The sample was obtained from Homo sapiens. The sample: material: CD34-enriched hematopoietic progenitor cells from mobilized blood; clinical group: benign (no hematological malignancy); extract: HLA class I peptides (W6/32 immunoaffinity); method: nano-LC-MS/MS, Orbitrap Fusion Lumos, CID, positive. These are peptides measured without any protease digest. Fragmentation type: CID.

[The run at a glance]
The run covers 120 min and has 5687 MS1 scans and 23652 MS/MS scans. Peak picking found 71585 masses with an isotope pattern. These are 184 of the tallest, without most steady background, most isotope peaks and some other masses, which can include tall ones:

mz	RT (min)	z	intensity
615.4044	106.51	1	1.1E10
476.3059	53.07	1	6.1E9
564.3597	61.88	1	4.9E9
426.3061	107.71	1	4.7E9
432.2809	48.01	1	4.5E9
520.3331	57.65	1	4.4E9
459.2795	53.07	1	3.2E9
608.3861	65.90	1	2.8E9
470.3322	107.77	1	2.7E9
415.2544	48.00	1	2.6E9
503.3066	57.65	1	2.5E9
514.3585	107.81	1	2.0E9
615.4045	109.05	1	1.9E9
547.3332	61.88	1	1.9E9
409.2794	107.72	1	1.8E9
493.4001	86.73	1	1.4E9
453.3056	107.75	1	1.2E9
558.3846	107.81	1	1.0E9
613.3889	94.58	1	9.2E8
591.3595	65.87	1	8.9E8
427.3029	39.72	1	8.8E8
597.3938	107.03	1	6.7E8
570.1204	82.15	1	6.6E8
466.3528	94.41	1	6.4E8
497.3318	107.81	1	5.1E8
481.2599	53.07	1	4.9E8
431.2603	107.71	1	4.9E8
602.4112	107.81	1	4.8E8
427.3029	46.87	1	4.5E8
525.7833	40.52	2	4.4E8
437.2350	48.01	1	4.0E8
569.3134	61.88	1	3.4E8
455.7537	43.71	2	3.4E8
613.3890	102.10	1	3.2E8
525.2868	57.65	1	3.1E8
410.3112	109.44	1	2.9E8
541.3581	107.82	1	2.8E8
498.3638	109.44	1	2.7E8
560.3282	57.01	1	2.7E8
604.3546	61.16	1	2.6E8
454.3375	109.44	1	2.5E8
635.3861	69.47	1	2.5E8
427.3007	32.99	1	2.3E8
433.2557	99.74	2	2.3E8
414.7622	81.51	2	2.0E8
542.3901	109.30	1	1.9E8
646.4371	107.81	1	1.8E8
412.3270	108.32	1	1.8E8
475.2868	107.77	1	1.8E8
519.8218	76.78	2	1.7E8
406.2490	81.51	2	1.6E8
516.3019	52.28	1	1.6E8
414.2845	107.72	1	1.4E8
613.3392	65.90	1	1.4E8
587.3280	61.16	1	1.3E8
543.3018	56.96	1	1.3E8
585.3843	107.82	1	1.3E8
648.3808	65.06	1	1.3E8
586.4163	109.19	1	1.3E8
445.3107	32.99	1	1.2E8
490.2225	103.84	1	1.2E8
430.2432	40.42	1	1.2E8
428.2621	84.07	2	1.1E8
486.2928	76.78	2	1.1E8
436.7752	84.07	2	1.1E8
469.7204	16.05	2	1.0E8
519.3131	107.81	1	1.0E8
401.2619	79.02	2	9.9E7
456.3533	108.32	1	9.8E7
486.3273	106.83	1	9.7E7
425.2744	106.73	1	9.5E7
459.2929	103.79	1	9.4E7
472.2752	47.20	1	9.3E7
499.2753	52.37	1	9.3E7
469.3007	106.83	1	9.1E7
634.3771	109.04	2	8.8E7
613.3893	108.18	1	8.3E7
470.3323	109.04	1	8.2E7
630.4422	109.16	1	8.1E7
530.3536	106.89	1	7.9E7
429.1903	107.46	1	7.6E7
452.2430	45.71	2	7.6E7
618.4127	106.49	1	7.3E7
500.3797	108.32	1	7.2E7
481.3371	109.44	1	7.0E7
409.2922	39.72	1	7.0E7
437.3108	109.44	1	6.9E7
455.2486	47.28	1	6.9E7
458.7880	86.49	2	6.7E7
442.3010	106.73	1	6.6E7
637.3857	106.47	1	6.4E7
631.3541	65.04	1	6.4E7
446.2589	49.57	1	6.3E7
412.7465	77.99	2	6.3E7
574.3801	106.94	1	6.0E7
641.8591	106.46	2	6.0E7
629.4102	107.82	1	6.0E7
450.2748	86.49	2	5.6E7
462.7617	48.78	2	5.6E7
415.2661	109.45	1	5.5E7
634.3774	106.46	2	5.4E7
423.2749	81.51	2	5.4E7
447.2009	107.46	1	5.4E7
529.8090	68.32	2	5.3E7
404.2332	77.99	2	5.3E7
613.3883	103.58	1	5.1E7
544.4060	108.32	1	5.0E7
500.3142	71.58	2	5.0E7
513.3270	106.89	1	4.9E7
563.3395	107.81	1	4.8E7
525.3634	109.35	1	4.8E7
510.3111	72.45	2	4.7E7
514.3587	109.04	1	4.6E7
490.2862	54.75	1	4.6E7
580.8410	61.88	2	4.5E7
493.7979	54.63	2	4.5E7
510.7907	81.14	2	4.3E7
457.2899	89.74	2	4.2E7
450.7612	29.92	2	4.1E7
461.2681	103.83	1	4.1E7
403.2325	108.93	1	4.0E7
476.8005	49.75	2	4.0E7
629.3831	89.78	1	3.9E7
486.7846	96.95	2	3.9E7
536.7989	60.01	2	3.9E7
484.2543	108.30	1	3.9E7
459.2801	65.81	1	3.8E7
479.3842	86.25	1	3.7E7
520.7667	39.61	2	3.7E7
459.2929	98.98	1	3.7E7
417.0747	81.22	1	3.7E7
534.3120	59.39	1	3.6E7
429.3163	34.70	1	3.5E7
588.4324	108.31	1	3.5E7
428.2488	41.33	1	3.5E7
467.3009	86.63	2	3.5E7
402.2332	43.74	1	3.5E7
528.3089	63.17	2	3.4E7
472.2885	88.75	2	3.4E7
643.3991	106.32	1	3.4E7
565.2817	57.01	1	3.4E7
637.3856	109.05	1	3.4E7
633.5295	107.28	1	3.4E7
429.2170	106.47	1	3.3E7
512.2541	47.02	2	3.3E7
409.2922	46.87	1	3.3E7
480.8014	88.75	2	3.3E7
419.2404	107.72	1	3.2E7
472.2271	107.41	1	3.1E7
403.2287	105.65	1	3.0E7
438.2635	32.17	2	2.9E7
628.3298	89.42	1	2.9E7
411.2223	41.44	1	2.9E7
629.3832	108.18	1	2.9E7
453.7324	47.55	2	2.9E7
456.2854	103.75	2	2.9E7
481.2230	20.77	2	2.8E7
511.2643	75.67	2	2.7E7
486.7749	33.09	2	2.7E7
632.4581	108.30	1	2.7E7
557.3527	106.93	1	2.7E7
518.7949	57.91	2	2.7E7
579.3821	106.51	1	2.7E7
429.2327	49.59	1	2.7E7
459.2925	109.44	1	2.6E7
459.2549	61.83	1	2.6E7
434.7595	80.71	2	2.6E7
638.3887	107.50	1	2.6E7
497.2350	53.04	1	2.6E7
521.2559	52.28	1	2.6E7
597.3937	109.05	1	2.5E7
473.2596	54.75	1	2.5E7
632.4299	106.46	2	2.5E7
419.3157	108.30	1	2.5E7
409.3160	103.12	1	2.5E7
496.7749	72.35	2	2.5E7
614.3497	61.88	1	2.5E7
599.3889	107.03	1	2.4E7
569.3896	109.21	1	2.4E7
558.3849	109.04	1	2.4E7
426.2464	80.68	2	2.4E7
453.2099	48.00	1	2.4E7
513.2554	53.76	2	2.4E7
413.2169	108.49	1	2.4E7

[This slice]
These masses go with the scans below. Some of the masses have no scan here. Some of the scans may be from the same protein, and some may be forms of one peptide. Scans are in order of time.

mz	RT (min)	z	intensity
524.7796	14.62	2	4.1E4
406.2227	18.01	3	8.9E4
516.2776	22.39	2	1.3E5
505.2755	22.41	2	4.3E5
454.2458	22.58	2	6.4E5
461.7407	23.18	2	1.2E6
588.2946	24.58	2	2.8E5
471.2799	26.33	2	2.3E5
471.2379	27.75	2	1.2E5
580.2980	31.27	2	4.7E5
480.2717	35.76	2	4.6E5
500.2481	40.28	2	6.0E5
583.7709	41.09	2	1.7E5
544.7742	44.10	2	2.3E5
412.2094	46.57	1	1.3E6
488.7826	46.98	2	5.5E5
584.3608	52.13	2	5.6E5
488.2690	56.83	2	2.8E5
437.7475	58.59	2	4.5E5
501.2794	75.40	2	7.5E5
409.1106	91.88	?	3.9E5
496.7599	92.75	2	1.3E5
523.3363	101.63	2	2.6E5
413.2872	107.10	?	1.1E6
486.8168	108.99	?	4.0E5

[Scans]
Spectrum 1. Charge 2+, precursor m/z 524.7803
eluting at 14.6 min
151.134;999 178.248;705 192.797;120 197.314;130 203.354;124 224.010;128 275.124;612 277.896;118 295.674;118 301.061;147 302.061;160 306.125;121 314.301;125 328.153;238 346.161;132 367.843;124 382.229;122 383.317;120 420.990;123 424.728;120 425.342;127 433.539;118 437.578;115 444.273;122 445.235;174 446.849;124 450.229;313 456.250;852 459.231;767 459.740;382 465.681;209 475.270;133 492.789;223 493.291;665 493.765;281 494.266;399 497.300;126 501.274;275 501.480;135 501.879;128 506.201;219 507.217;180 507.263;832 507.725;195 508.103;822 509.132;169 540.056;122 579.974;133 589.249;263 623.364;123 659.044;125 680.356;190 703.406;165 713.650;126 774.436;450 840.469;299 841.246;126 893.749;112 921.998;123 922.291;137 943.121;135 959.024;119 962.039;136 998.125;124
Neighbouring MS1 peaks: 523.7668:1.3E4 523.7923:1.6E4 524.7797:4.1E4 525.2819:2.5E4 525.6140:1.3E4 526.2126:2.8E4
Fragment assignments:
  703.41 y6
  774.44 y7
  456.25 y8^2
  275.12 b2
  346.16 b3
  589.25 b5
  459.23 b8^2
  328.15 b3-18
  450.23 b8-18^2
Peptide call: HHAQDKSLL (confidence 0.99)
From: BCL-6 corepressor-like protein 1 (BCORL1, Q5H9F3)

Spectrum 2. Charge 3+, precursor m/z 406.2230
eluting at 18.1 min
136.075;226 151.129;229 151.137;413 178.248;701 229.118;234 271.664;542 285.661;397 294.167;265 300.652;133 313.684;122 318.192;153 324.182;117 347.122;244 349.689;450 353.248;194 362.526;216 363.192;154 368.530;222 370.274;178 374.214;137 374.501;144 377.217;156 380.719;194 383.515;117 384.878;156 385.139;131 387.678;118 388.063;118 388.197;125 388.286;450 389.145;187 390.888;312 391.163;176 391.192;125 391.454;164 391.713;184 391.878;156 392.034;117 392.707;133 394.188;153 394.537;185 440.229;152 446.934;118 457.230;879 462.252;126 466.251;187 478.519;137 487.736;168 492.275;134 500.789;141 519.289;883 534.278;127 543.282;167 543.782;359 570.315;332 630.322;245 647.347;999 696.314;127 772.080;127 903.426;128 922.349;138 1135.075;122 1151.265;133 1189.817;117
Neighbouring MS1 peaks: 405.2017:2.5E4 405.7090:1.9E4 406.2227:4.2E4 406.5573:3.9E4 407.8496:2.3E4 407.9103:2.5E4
Fragment assignments:
  519.29 y5
  647.35 y6
  380.72 y7^2
  462.25 y8^2
  294.17 b2
  457.23 b3
  229.12 b3^2
  570.32 b4
  285.66 b4^2
  349.69 b5^2
  543.28 b9^2
  630.32 y6-17
  534.28 b9-18^2
  388.20 internal GRSS
  136.08 Y immonium
Peptide call: RHYLQGRSSI (confidence 0.99)
From: Plectin (PLEC, Q15149)

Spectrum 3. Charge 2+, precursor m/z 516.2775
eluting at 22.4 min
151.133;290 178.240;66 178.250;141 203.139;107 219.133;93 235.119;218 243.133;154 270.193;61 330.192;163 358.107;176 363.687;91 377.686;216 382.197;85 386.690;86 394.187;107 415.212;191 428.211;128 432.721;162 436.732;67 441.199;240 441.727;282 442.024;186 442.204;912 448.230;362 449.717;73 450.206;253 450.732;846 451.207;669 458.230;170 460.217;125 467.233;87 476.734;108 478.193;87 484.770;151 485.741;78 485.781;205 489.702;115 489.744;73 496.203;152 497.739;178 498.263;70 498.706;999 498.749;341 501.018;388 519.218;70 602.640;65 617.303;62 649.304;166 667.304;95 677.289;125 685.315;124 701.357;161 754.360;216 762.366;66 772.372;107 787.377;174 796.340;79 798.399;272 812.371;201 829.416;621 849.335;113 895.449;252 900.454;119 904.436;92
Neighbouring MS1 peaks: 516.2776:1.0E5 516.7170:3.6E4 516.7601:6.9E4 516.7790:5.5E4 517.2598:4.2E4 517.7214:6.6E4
Fragment assignments:
  203.14 y2
  762.37 y8
  270.19 b2
  701.36 b7
  829.42 b8
  415.21 b8^2
  900.45 b9
  450.73 b9^2
  441.73 b9-18^2
Peptide call: IREGSSAQAL (confidence 0.90)
From: Intraflagellar transport protein 172 homolog (IFT172, Q9UG01)

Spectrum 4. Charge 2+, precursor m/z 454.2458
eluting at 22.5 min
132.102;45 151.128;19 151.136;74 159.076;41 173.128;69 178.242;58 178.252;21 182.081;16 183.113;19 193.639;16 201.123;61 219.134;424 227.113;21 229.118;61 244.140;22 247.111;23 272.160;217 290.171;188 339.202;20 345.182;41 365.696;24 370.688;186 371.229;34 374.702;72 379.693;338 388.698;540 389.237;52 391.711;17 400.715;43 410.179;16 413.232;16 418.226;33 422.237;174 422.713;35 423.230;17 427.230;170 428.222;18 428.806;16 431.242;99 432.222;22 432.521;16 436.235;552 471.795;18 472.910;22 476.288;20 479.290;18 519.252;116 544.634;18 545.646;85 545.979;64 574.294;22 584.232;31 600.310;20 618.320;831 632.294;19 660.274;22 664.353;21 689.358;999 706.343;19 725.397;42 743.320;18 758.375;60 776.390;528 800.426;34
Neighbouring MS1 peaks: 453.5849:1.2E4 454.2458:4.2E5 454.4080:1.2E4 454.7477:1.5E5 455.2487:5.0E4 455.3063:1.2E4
Fragment assignments:
  132.10 y1
  219.13 y2
  290.17 y3
  389.24 y4
  664.35 y7
  244.14 b2
  519.25 b5
  618.32 b6
  689.36 b7
  345.18 b7^2
  776.39 b8
  388.70 b8^2
  201.12 y2-18
  272.16 y3-18
  371.23 y4-18
  227.11 b2-17
  600.31 b6-18
  758.38 b8-18
  379.69 b8-18^2
  159.08 internal AS
  432.22 internal RSST
Peptide call: SRSSTVASL (confidence 0.99)
From: Integrin beta-1-binding protein 1 (ITGB1BP1, O14713)

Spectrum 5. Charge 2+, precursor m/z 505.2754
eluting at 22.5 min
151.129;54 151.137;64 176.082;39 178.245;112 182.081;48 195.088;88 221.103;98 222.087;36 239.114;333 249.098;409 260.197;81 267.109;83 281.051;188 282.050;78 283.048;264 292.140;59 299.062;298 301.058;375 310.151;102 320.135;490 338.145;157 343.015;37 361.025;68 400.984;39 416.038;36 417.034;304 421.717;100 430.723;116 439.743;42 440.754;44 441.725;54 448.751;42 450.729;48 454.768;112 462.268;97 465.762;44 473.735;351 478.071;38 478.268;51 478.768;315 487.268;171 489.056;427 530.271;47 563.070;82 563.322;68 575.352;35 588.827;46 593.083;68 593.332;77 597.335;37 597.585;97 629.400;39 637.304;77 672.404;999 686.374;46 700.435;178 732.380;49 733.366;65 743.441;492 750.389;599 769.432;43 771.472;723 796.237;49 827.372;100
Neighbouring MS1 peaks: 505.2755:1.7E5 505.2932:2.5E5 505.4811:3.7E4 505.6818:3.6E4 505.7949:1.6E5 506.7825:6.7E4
Fragment assignments:
  462.27 y4
  575.35 y5
  672.40 y6
  743.44 y7
  440.75 y8^2
  267.11 b2
  338.15 b3
  249.10 b2-18
  320.14 b3-18
  530.27 b5-18
  686.37 b6-18
  430.72 b8-18^2
  239.11 a2
  310.15 a3
Peptide call: EHAPIRSSL (confidence 0.99)
From: E3 ubiquitin-protein ligase MYCBP2 (MYCBP2, O75592)
Probably co-isolated: THAAQQLKL/2 at m/z 505.29, with y2 260.20, y5 629.40, b6 637.30, y6 700.44, b7 750.39, y7 771.47

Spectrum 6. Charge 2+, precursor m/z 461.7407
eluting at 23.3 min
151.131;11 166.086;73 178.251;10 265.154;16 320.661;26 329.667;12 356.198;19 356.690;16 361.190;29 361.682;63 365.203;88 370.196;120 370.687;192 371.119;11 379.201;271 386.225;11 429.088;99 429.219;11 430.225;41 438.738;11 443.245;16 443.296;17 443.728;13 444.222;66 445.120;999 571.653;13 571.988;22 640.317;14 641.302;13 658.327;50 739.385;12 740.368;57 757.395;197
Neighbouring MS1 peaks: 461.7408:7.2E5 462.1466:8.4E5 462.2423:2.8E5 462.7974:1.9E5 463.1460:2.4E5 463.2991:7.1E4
Fragment assignments:
  166.09 y1
  265.15 y2
  379.20 y3
  658.33 b6
  329.67 b6^2
  757.40 b7
  361.19 y3-18
  640.32 b6-18
  641.30 b6-17
  320.66 b6-18^2
  739.39 b7-18
  740.37 b7-17
  370.20 b7-18^2
  370.69 b7-17^2
Peptide call: QRATSNVF (confidence 0.99)
From: Myosin regulatory light polypeptide 9 (MYL9, P24844) (or a close relative)

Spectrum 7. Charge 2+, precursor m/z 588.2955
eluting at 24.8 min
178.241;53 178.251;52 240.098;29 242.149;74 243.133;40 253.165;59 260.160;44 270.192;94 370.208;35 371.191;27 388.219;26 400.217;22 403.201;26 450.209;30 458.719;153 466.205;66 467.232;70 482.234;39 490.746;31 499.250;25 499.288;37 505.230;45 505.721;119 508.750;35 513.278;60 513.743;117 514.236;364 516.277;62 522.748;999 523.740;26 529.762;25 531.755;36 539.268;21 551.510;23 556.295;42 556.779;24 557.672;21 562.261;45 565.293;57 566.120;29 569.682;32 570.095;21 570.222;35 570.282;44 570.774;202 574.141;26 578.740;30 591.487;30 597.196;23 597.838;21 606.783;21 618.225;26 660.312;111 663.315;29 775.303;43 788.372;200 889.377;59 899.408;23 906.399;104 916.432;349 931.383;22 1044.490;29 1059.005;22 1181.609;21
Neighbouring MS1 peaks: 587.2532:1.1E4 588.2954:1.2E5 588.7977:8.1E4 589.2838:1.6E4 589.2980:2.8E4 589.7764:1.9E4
Fragment assignments:
  260.16 y2
  388.22 y3
  516.28 y4
  663.32 y5
  906.40 y7
  531.76 y8^2
  270.19 b2
  513.28 b4
  660.31 b5
  788.37 b6
  916.43 b7
  458.72 b7^2
  1044.49 b8
  522.75 b8^2
  242.15 y2-18
  243.13 y2-17
  370.21 y3-18
  371.19 y3-17
  499.25 y4-17
  889.38 y7-17
  253.17 b2-17
  899.41 b7-17
  450.21 b7-17^2
  513.74 b8-18^2
  514.24 b8-17^2
  556.30 prec-64^2
Peptide call: IRDQM(ox)QQQL (confidence 0.99)
From: Lamin-B1 (LMNB1, P20700)

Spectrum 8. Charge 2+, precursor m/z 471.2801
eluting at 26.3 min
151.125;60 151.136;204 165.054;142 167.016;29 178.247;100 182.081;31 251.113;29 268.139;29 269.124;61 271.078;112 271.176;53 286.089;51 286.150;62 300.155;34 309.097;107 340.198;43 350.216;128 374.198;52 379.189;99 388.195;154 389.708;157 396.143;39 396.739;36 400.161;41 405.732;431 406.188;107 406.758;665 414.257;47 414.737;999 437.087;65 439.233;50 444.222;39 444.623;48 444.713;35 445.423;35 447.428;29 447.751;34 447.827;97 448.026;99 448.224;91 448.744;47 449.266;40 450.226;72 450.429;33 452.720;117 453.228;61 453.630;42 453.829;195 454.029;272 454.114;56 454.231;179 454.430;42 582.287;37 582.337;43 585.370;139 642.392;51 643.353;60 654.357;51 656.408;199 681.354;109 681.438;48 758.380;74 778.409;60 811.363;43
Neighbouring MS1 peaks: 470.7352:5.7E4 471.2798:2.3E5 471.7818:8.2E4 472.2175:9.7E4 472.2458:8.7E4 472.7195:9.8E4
Fragment assignments:
  585.37 y5
  656.41 y6
  406.76 y7^2
  286.15 b2
  654.36 b6
  405.73 b7^2
  271.18 y2-17
  268.14 b2-18
  269.12 b2-17
Peptide call: ERAPTVRL (confidence 0.99)
From: Granulocyte colony-stimulating factor receptor (CSF3R, Q99062)

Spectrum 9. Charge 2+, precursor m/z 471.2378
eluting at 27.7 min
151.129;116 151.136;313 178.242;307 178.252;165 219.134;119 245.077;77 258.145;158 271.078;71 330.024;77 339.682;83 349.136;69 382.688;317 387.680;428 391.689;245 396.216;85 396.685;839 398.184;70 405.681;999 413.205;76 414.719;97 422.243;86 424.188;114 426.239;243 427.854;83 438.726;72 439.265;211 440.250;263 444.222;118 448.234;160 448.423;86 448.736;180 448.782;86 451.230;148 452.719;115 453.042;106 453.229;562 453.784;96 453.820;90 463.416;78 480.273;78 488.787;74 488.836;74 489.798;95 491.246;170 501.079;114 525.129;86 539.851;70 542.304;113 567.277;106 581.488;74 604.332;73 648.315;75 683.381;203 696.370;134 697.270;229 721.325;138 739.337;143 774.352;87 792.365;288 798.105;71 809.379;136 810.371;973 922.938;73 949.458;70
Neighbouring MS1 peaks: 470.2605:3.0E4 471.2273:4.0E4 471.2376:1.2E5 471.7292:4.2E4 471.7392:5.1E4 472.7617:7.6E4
Fragment assignments:
  491.25 y6
  604.33 y7
  451.23 b4
  739.34 b8
  810.37 b9
  721.33 b8-18
  792.37 b9-18
  396.69 b9-18^2
Peptide call: EHALGGSSAL (confidence 0.90)
From: BRISC and BRCA1-A complex member 2 (BABAM2, Q9NXR7)

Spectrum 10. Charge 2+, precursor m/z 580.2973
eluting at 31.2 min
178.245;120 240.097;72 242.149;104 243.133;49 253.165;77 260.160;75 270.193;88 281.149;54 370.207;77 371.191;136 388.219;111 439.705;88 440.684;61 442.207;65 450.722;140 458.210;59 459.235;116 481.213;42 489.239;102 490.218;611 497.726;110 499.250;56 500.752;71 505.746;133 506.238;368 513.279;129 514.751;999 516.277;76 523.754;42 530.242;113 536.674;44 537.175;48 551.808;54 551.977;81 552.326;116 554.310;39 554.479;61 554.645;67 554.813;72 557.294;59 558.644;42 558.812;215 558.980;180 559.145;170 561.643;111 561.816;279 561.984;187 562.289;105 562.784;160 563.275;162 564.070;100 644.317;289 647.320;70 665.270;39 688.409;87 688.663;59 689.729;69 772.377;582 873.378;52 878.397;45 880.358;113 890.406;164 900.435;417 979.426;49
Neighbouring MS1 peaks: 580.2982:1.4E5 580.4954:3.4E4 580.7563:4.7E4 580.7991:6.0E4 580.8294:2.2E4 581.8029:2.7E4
Compared with scan 7, this peptide measures about 16.00 Da lighter. The peaks in common include that scan's b2, b4, y2, y3 and y4. Moved by the same mass, divided by the ion's charge: scan 7's b5 to 644.32, b6 to 772.38, b7 to 900.44, b7^2 to 450.72, b8^2 to 514.75.
Fragment assignments:
  260.16 y2
  388.22 y3
  516.28 y4
  647.32 y5
  890.41 y7
  523.75 y8^2
  270.19 b2
  513.28 b4
  644.32 b5
  772.38 b6
  900.44 b7
  450.72 b7^2
  514.75 b8^2
  242.15 y2-18
  243.13 y2-17
  370.21 y3-18
  371.19 y3-17
  499.25 y4-17
  873.38 y7-17
  253.17 b2-17
  442.21 b7-17^2
  505.75 b8-18^2
  506.24 b8-17^2
Peptide call: IRDQMQQQL (confidence 0.99)
From: Lamin-B1 (LMNB1, P20700)

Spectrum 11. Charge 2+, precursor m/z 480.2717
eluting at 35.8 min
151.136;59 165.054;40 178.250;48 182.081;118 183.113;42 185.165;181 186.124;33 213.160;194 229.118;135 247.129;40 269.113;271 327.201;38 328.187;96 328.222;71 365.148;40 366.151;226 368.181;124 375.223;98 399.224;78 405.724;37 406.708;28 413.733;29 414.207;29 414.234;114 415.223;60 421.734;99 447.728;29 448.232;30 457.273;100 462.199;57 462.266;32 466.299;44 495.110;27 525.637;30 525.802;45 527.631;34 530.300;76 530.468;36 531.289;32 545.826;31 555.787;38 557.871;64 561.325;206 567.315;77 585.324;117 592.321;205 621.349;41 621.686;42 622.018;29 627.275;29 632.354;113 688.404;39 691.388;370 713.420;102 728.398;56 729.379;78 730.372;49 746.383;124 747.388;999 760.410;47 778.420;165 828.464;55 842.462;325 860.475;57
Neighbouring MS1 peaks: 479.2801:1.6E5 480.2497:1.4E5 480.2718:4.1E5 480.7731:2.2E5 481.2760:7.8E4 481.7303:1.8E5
Fragment assignments:
  247.13 y2
  375.22 y3
  561.33 y5
  747.39 y7
  860.48 y8
  213.16 b2
  328.19 b3
  399.22 b4
  585.32 b6
  713.42 b7
  842.46 b8
  421.73 b8^2
  229.12 y2-18
  729.38 y7-18
  567.32 b6-18
  185.17 a2
Peptide call: VLDASVKEV (confidence 0.99)
From: Calmodulin-regulated spectrin-associated protein 1 (CAMSAP1, Q5T5Y3)

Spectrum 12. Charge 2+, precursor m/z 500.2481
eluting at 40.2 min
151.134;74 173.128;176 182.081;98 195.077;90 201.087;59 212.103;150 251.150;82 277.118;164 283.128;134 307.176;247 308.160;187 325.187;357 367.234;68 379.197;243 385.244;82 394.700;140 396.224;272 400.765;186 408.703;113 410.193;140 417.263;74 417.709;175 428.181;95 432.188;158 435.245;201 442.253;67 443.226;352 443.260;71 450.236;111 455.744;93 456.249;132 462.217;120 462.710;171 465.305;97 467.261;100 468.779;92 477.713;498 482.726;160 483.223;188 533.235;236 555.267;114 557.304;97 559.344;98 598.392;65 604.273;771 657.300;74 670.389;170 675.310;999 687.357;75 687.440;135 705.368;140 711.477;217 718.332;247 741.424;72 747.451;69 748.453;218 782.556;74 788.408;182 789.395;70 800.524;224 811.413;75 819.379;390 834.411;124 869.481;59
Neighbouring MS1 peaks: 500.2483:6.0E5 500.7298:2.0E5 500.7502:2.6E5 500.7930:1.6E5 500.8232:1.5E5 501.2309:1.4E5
Fragment assignments:
  432.19 y3
  533.24 y4
  604.27 y5
  675.31 y6
  394.70 y7^2
  443.23 y8^2
  212.10 b2
  325.19 b3
  396.22 b4
  467.26 b5
  705.37 b7
  834.41 b8
  417.71 b8^2
  277.12 y2-18
  657.30 y6-18
  195.08 b2-17
  307.18 b3-18
  308.16 b3-17
  379.20 b4-17
  450.24 b5-17
  687.36 b7-18
  408.70 b8-18^2
Peptide call: NPLAATHEF (confidence 0.99)
From: Zinc finger CCCH domain-containing protein 7B (ZC3H7B, Q9UGR2)

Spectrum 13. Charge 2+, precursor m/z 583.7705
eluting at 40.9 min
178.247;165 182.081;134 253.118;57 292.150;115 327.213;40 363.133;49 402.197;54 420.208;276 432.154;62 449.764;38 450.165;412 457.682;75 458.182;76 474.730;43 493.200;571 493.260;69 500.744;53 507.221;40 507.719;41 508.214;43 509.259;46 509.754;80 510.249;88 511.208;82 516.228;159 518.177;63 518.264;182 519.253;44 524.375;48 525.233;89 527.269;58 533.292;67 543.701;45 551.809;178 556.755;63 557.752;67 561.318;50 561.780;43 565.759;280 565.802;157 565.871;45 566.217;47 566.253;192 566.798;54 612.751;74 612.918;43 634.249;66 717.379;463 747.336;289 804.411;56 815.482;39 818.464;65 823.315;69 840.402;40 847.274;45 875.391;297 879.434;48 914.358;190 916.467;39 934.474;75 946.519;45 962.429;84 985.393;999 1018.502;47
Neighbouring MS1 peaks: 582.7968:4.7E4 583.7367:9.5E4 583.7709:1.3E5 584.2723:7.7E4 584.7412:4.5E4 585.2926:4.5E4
Fragment assignments:
  292.15 y3
  420.21 y4
  533.29 y5
  717.38 y7
  804.41 y8
  363.13 b3
  450.17 b4
  634.25 b6
  747.34 b7
  875.39 b8
  962.43 b9
  402.20 y4-18
  432.15 b4-18
Peptide call: SM(ox)QSPSLQSSV (confidence 0.99)
From: Stromal interaction molecule 1 (STIM1, Q13586)

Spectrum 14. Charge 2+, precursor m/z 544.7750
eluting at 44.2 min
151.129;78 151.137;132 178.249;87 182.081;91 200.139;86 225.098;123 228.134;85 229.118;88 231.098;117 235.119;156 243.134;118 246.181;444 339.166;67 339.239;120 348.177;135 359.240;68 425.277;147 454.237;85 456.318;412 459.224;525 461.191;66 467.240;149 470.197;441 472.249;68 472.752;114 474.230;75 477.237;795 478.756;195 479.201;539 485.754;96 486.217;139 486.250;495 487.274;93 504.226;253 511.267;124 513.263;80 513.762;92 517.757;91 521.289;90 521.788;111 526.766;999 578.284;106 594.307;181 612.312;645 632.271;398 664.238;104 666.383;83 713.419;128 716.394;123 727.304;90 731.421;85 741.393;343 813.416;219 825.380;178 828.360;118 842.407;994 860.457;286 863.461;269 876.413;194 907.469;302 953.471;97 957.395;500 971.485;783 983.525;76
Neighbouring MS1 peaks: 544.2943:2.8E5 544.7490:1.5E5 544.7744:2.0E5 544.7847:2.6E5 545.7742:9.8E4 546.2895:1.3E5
Fragment assignments:
  182.08 y1
  477.24 y4
  578.28 y5
  235.12 b2
  511.27 b4
  612.31 b5
  907.47 b8
  454.24 b8^2
  459.22 y4-18
  594.31 b5-18
Peptide call: HPLYTPPTY (confidence 0.99)
From: Very-long-chain enoyl-CoA reductase (TECR, Q9NZ01)
Probably co-isolated: VLYHVETEV/2 at m/z 544.78, with y3 348.18, b6 741.39, y7 876.41, b8 971.49

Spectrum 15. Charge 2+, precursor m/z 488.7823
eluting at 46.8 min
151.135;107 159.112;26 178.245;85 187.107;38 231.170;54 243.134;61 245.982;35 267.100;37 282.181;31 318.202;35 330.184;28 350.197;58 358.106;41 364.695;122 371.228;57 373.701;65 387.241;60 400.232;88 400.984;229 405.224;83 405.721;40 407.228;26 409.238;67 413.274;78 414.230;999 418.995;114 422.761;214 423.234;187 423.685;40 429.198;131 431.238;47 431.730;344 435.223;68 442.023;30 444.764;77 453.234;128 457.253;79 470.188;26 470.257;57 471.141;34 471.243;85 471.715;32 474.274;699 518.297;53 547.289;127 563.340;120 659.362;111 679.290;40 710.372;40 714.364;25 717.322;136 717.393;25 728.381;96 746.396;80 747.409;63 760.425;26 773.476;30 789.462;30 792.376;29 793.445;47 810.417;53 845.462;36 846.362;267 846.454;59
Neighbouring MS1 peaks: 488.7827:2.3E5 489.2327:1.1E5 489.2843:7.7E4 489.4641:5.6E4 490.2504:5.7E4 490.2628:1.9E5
Fragment assignments:
  231.17 y2
  318.20 y3
  659.36 b6
  330.18 b6^2
  746.40 b7
  373.70 b7^2
  845.46 b8
  423.23 b8^2
  413.27 y4-18
  728.38 b7-18
  364.70 b7-18^2
  414.23 b8-18^2
  371.23 internal GLLS
Peptide call: HHTGLLSVL (confidence 0.90)
From: SLAM family member 5 (CD84, Q9UIB8)

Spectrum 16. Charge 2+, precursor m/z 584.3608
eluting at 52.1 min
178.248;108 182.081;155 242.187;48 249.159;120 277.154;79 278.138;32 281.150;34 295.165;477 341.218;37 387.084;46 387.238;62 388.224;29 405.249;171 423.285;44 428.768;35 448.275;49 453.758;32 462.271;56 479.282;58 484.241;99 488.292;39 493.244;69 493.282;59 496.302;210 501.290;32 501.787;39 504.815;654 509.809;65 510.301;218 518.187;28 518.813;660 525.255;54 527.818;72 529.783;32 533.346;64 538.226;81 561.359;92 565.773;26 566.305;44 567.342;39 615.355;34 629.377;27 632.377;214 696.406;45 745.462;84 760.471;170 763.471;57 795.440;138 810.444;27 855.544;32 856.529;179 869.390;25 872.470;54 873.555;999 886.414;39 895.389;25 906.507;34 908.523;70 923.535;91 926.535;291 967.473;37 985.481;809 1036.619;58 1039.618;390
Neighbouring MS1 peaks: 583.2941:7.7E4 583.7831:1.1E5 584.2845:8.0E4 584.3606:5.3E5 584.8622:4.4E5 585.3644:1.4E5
Fragment assignments:
  295.17 y2
  763.47 y6
  926.54 y7
  1039.62 y8
  242.19 b2
  405.25 b3
  533.35 b4
  760.47 b6
  873.56 b7
  1036.62 b8
  518.81 b8^2
  277.15 y2-18
  387.24 b3-18
  388.22 b3-17
  629.38 b5-18
  855.54 b7-18
  856.53 b7-17
  428.77 b7-17^2
  509.81 b8-18^2
  510.30 b8-17^2
  341.22 internal NLL
Peptide call: KLYKNLLYL (confidence 0.99)
From: Electron transfer flavoprotein regulatory factor 1 (ETFRF1, Q6IPR1)

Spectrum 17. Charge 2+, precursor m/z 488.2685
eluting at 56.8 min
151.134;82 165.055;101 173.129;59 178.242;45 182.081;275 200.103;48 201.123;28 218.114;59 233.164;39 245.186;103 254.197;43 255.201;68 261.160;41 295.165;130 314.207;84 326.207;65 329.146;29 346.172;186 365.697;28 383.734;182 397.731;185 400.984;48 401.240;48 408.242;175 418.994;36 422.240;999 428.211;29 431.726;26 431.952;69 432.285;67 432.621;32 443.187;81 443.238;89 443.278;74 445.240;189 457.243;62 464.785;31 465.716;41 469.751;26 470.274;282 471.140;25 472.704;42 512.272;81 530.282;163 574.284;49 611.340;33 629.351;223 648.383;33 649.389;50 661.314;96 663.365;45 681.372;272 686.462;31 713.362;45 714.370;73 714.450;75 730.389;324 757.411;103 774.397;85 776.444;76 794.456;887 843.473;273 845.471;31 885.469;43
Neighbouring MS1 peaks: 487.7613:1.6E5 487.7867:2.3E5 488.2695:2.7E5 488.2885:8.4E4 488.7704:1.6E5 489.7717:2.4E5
Fragment assignments:
  182.08 y1
  295.17 y2
  681.37 b6
  794.46 b7
  663.37 b6-18
  776.44 b7-18
Peptide call: LPGWNLIY (confidence 0.90)
From: ATP-dependent RNA helicase A (DHX9, Q08211)

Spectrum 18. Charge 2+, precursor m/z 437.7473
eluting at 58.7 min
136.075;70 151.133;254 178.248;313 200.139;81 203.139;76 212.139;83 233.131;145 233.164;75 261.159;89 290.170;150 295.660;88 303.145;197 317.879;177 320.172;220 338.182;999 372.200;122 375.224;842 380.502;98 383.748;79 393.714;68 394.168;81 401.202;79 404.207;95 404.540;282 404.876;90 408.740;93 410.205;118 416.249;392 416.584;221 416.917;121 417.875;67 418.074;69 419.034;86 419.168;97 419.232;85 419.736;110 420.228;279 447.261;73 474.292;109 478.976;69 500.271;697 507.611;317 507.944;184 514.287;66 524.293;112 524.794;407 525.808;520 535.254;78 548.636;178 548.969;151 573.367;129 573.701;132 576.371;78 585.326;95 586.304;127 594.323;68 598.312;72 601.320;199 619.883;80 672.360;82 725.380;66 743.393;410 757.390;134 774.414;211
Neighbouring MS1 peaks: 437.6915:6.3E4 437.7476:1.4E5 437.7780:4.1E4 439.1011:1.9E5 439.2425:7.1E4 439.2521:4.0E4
Fragment assignments:
  203.14 y2
  375.22 y4
  474.29 y5
  401.20 b4
  500.27 b5
  601.32 b6
  672.36 b7
  743.39 b8
  585.33 y6-18
  725.38 b8-18
Peptide call: ALSEVTAAL (confidence 0.98)
From: Stromal interaction molecule 1 (STIM1, Q13586)

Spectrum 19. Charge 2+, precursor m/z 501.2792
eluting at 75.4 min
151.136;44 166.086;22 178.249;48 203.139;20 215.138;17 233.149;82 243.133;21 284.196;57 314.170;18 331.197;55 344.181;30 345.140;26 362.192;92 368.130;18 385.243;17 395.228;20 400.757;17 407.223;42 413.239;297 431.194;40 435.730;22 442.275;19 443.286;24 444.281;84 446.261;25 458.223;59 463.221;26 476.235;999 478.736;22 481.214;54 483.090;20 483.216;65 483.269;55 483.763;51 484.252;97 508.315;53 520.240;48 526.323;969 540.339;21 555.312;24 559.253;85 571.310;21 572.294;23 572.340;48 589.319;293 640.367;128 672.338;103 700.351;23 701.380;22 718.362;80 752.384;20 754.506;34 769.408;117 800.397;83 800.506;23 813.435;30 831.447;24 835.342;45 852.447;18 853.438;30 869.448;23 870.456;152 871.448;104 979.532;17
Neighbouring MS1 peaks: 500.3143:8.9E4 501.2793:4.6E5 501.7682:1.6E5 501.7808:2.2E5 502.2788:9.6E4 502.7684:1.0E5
Fragment assignments:
  233.15 y2
  362.19 y3
  476.24 y4
  589.32 y5
  718.36 y6
  831.45 y7
  284.20 b3
  413.24 b4
  526.32 b5
  640.37 b6
  769.41 b7
  870.46 b8
  215.14 y2-18
  344.18 y3-18
  458.22 y4-18
  571.31 y5-18
  572.29 y5-17
  700.35 y6-18
  813.44 y7-18
  395.23 b4-18
  508.32 b5-18
  752.38 b7-17
  852.45 b8-18
  385.24 a4
  243.13 internal LE
  345.14 internal NET
Peptide call: GLLEINETL (confidence 0.99)
From: Vacuolar protein-sorting-associated protein 36 (VPS36, Q86VN1)

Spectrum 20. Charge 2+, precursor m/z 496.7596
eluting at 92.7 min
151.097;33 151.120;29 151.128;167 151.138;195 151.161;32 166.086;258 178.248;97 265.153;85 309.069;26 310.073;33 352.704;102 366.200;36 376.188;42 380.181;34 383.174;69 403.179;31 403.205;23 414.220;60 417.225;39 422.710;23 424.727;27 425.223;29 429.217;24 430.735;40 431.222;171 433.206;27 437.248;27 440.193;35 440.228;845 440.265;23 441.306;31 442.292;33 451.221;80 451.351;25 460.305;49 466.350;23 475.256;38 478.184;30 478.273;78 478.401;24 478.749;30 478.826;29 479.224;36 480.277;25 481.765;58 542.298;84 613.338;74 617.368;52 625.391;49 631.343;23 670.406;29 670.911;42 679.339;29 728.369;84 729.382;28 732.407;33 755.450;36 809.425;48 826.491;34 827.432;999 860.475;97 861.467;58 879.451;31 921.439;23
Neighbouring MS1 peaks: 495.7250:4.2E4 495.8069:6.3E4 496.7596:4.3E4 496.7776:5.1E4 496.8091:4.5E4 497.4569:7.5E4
Fragment assignments:
  166.09 y1
  265.15 y2
  380.18 y3
  451.22 y4
  861.47 y8
  429.22 b4
  542.30 b5
  613.34 b6
  728.37 b7
  827.43 b8
  433.21 y4-18
  809.43 b8-18
Peptide call: MPSILADVF (confidence 0.99)
From: THO complex subunit 2 (THOC2, Q8NI27)

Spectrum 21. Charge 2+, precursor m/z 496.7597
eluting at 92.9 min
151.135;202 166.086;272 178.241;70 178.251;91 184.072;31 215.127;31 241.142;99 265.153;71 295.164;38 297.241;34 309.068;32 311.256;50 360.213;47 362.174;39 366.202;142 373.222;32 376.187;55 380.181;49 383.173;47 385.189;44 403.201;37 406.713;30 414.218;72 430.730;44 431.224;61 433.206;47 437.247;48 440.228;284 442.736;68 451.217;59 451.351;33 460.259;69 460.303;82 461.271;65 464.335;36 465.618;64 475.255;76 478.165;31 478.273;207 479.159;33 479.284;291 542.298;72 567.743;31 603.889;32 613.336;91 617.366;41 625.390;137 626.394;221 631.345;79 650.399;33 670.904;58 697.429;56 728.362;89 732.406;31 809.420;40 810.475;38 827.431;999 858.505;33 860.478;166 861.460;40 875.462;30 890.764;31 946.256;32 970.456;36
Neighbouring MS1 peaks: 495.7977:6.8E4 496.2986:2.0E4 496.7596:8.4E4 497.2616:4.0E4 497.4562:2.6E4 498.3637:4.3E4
Same precursor as scan 20 and at about the same time. Shared peaks include that scan's b5, b6, b7, b8, y1, y2, y3 and y4.
Fragment assignments:
  166.09 y1
  265.15 y2
  380.18 y3
  451.22 y4
  542.30 b5
  613.34 b6
  728.36 b7
  827.43 b8
  362.17 y3-18
  433.21 y4-18
  809.42 b8-18
Peptide call: MPSILADVF (confidence 0.99)
From: THO complex subunit 2 (THOC2, Q8NI27)

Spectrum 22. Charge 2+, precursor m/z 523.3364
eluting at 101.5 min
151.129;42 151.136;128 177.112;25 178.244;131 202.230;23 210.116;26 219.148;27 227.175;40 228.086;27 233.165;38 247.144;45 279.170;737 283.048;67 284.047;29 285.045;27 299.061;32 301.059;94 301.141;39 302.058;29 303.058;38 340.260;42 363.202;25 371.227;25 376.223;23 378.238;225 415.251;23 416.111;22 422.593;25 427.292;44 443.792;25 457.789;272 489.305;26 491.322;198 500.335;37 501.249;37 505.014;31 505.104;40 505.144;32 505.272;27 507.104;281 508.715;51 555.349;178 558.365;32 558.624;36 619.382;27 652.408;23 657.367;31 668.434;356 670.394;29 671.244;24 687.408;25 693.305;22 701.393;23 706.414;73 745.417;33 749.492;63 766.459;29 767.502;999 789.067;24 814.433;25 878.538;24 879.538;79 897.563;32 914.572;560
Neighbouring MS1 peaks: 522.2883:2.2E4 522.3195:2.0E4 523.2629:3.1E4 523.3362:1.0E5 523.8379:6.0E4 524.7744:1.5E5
Fragment assignments:
  279.17 y2
  378.24 y3
  491.32 y4
  619.38 y5
  706.41 y6
  227.18 b2
  340.26 b3
  427.29 b4
  555.35 b5
  668.43 b6
  767.50 b7
  914.57 b8
  749.49 b7-18
  219.15 internal VF-28
  247.14 internal VF
Peptide call: ILLSQIVFI (confidence 0.99)
From: Vacuolar protein-sorting-associated protein 36 (VPS36, Q86VN1)

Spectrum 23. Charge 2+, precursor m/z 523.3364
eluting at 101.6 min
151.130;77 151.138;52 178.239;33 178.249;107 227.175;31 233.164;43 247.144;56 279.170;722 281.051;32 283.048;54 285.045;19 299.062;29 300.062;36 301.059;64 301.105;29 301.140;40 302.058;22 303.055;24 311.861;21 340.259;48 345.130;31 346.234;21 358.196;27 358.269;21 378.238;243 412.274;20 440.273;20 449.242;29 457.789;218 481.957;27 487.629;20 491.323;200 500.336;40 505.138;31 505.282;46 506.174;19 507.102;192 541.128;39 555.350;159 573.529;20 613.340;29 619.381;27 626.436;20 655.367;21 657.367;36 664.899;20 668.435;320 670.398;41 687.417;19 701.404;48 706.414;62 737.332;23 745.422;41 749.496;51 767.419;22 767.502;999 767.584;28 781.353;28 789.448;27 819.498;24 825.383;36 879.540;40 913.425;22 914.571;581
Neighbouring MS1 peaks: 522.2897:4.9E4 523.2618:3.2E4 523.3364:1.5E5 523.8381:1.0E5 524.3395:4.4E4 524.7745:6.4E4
The same precursor as scan 22 and at about the same time. Recurring here: that scan's b6, b7, b8, y2, y3, y4, y5 and y6.
Fragment assignments:
  279.17 y2
  378.24 y3
  491.32 y4
  619.38 y5
  706.41 y6
  819.50 y7
  227.18 b2
  340.26 b3
  555.35 b5
  668.44 b6
  767.50 b7
  914.57 b8
  749.50 b7-18
  247.14 internal VF
Peptide call: ILLSQIVFI (confidence 0.99)
From: Vacuolar protein-sorting-associated protein 36 (VPS36, Q86VN1)

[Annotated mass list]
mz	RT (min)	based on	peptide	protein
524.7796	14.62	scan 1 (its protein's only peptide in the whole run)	HHAQDKSLL	BCORL1 (rests on one peptide)
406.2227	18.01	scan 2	RHYLQGRSSI	PLEC
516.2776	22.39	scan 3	IREGSSAQAL	IFT172
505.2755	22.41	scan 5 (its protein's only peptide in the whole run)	EHAPIRSSL	MYCBP2 (rests on one peptide)
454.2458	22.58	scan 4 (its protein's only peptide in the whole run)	SRSSTVASL	ITGB1BP1 (rests on one peptide)
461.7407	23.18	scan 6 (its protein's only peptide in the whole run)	QRATSNVF	MYL9 (or a close relative) (rests on one peptide)
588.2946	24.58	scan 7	IRDQM(ox)QQQL	LMNB1
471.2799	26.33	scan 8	ERAPTVRL	CSF3R
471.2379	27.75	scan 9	EHALGGSSAL	BABAM2
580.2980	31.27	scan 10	IRDQMQQQL	LMNB1
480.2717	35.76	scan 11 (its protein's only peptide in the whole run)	VLDASVKEV	CAMSAP1 (rests on one peptide)
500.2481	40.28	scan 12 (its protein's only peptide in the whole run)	NPLAATHEF	ZC3H7B (rests on one peptide)
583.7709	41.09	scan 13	SM(ox)QSPSLQSSV	STIM1
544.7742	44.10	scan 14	HPLYTPPTY	TECR
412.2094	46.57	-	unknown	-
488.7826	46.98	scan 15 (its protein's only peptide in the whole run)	HHTGLLSVL	CD84 (rests on one peptide)
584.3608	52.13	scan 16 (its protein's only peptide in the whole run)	KLYKNLLYL	ETFRF1 (rests on one peptide)
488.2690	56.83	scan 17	LPGWNLIY	DHX9
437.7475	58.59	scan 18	ALSEVTAAL	STIM1
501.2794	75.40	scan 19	GLLEINETL	VPS36
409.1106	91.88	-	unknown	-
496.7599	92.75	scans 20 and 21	MPSILADVF	THOC2
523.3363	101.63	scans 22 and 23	ILLSQIVFI	VPS36
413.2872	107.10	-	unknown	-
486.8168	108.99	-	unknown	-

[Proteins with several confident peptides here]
- Scans 13 and 18: 2 peptides of Stromal interaction molecule 1 (STIM1, Q13586). These scans cover residues 415-423 and 489-499 of its 685 residues.
- Scans 19, 22 and 23: 2 peptides of Vacuolar protein-sorting-associated protein 36 (VPS36, Q86VN1). These scans cover residues 9-17 and 61-69 of its 386 residues.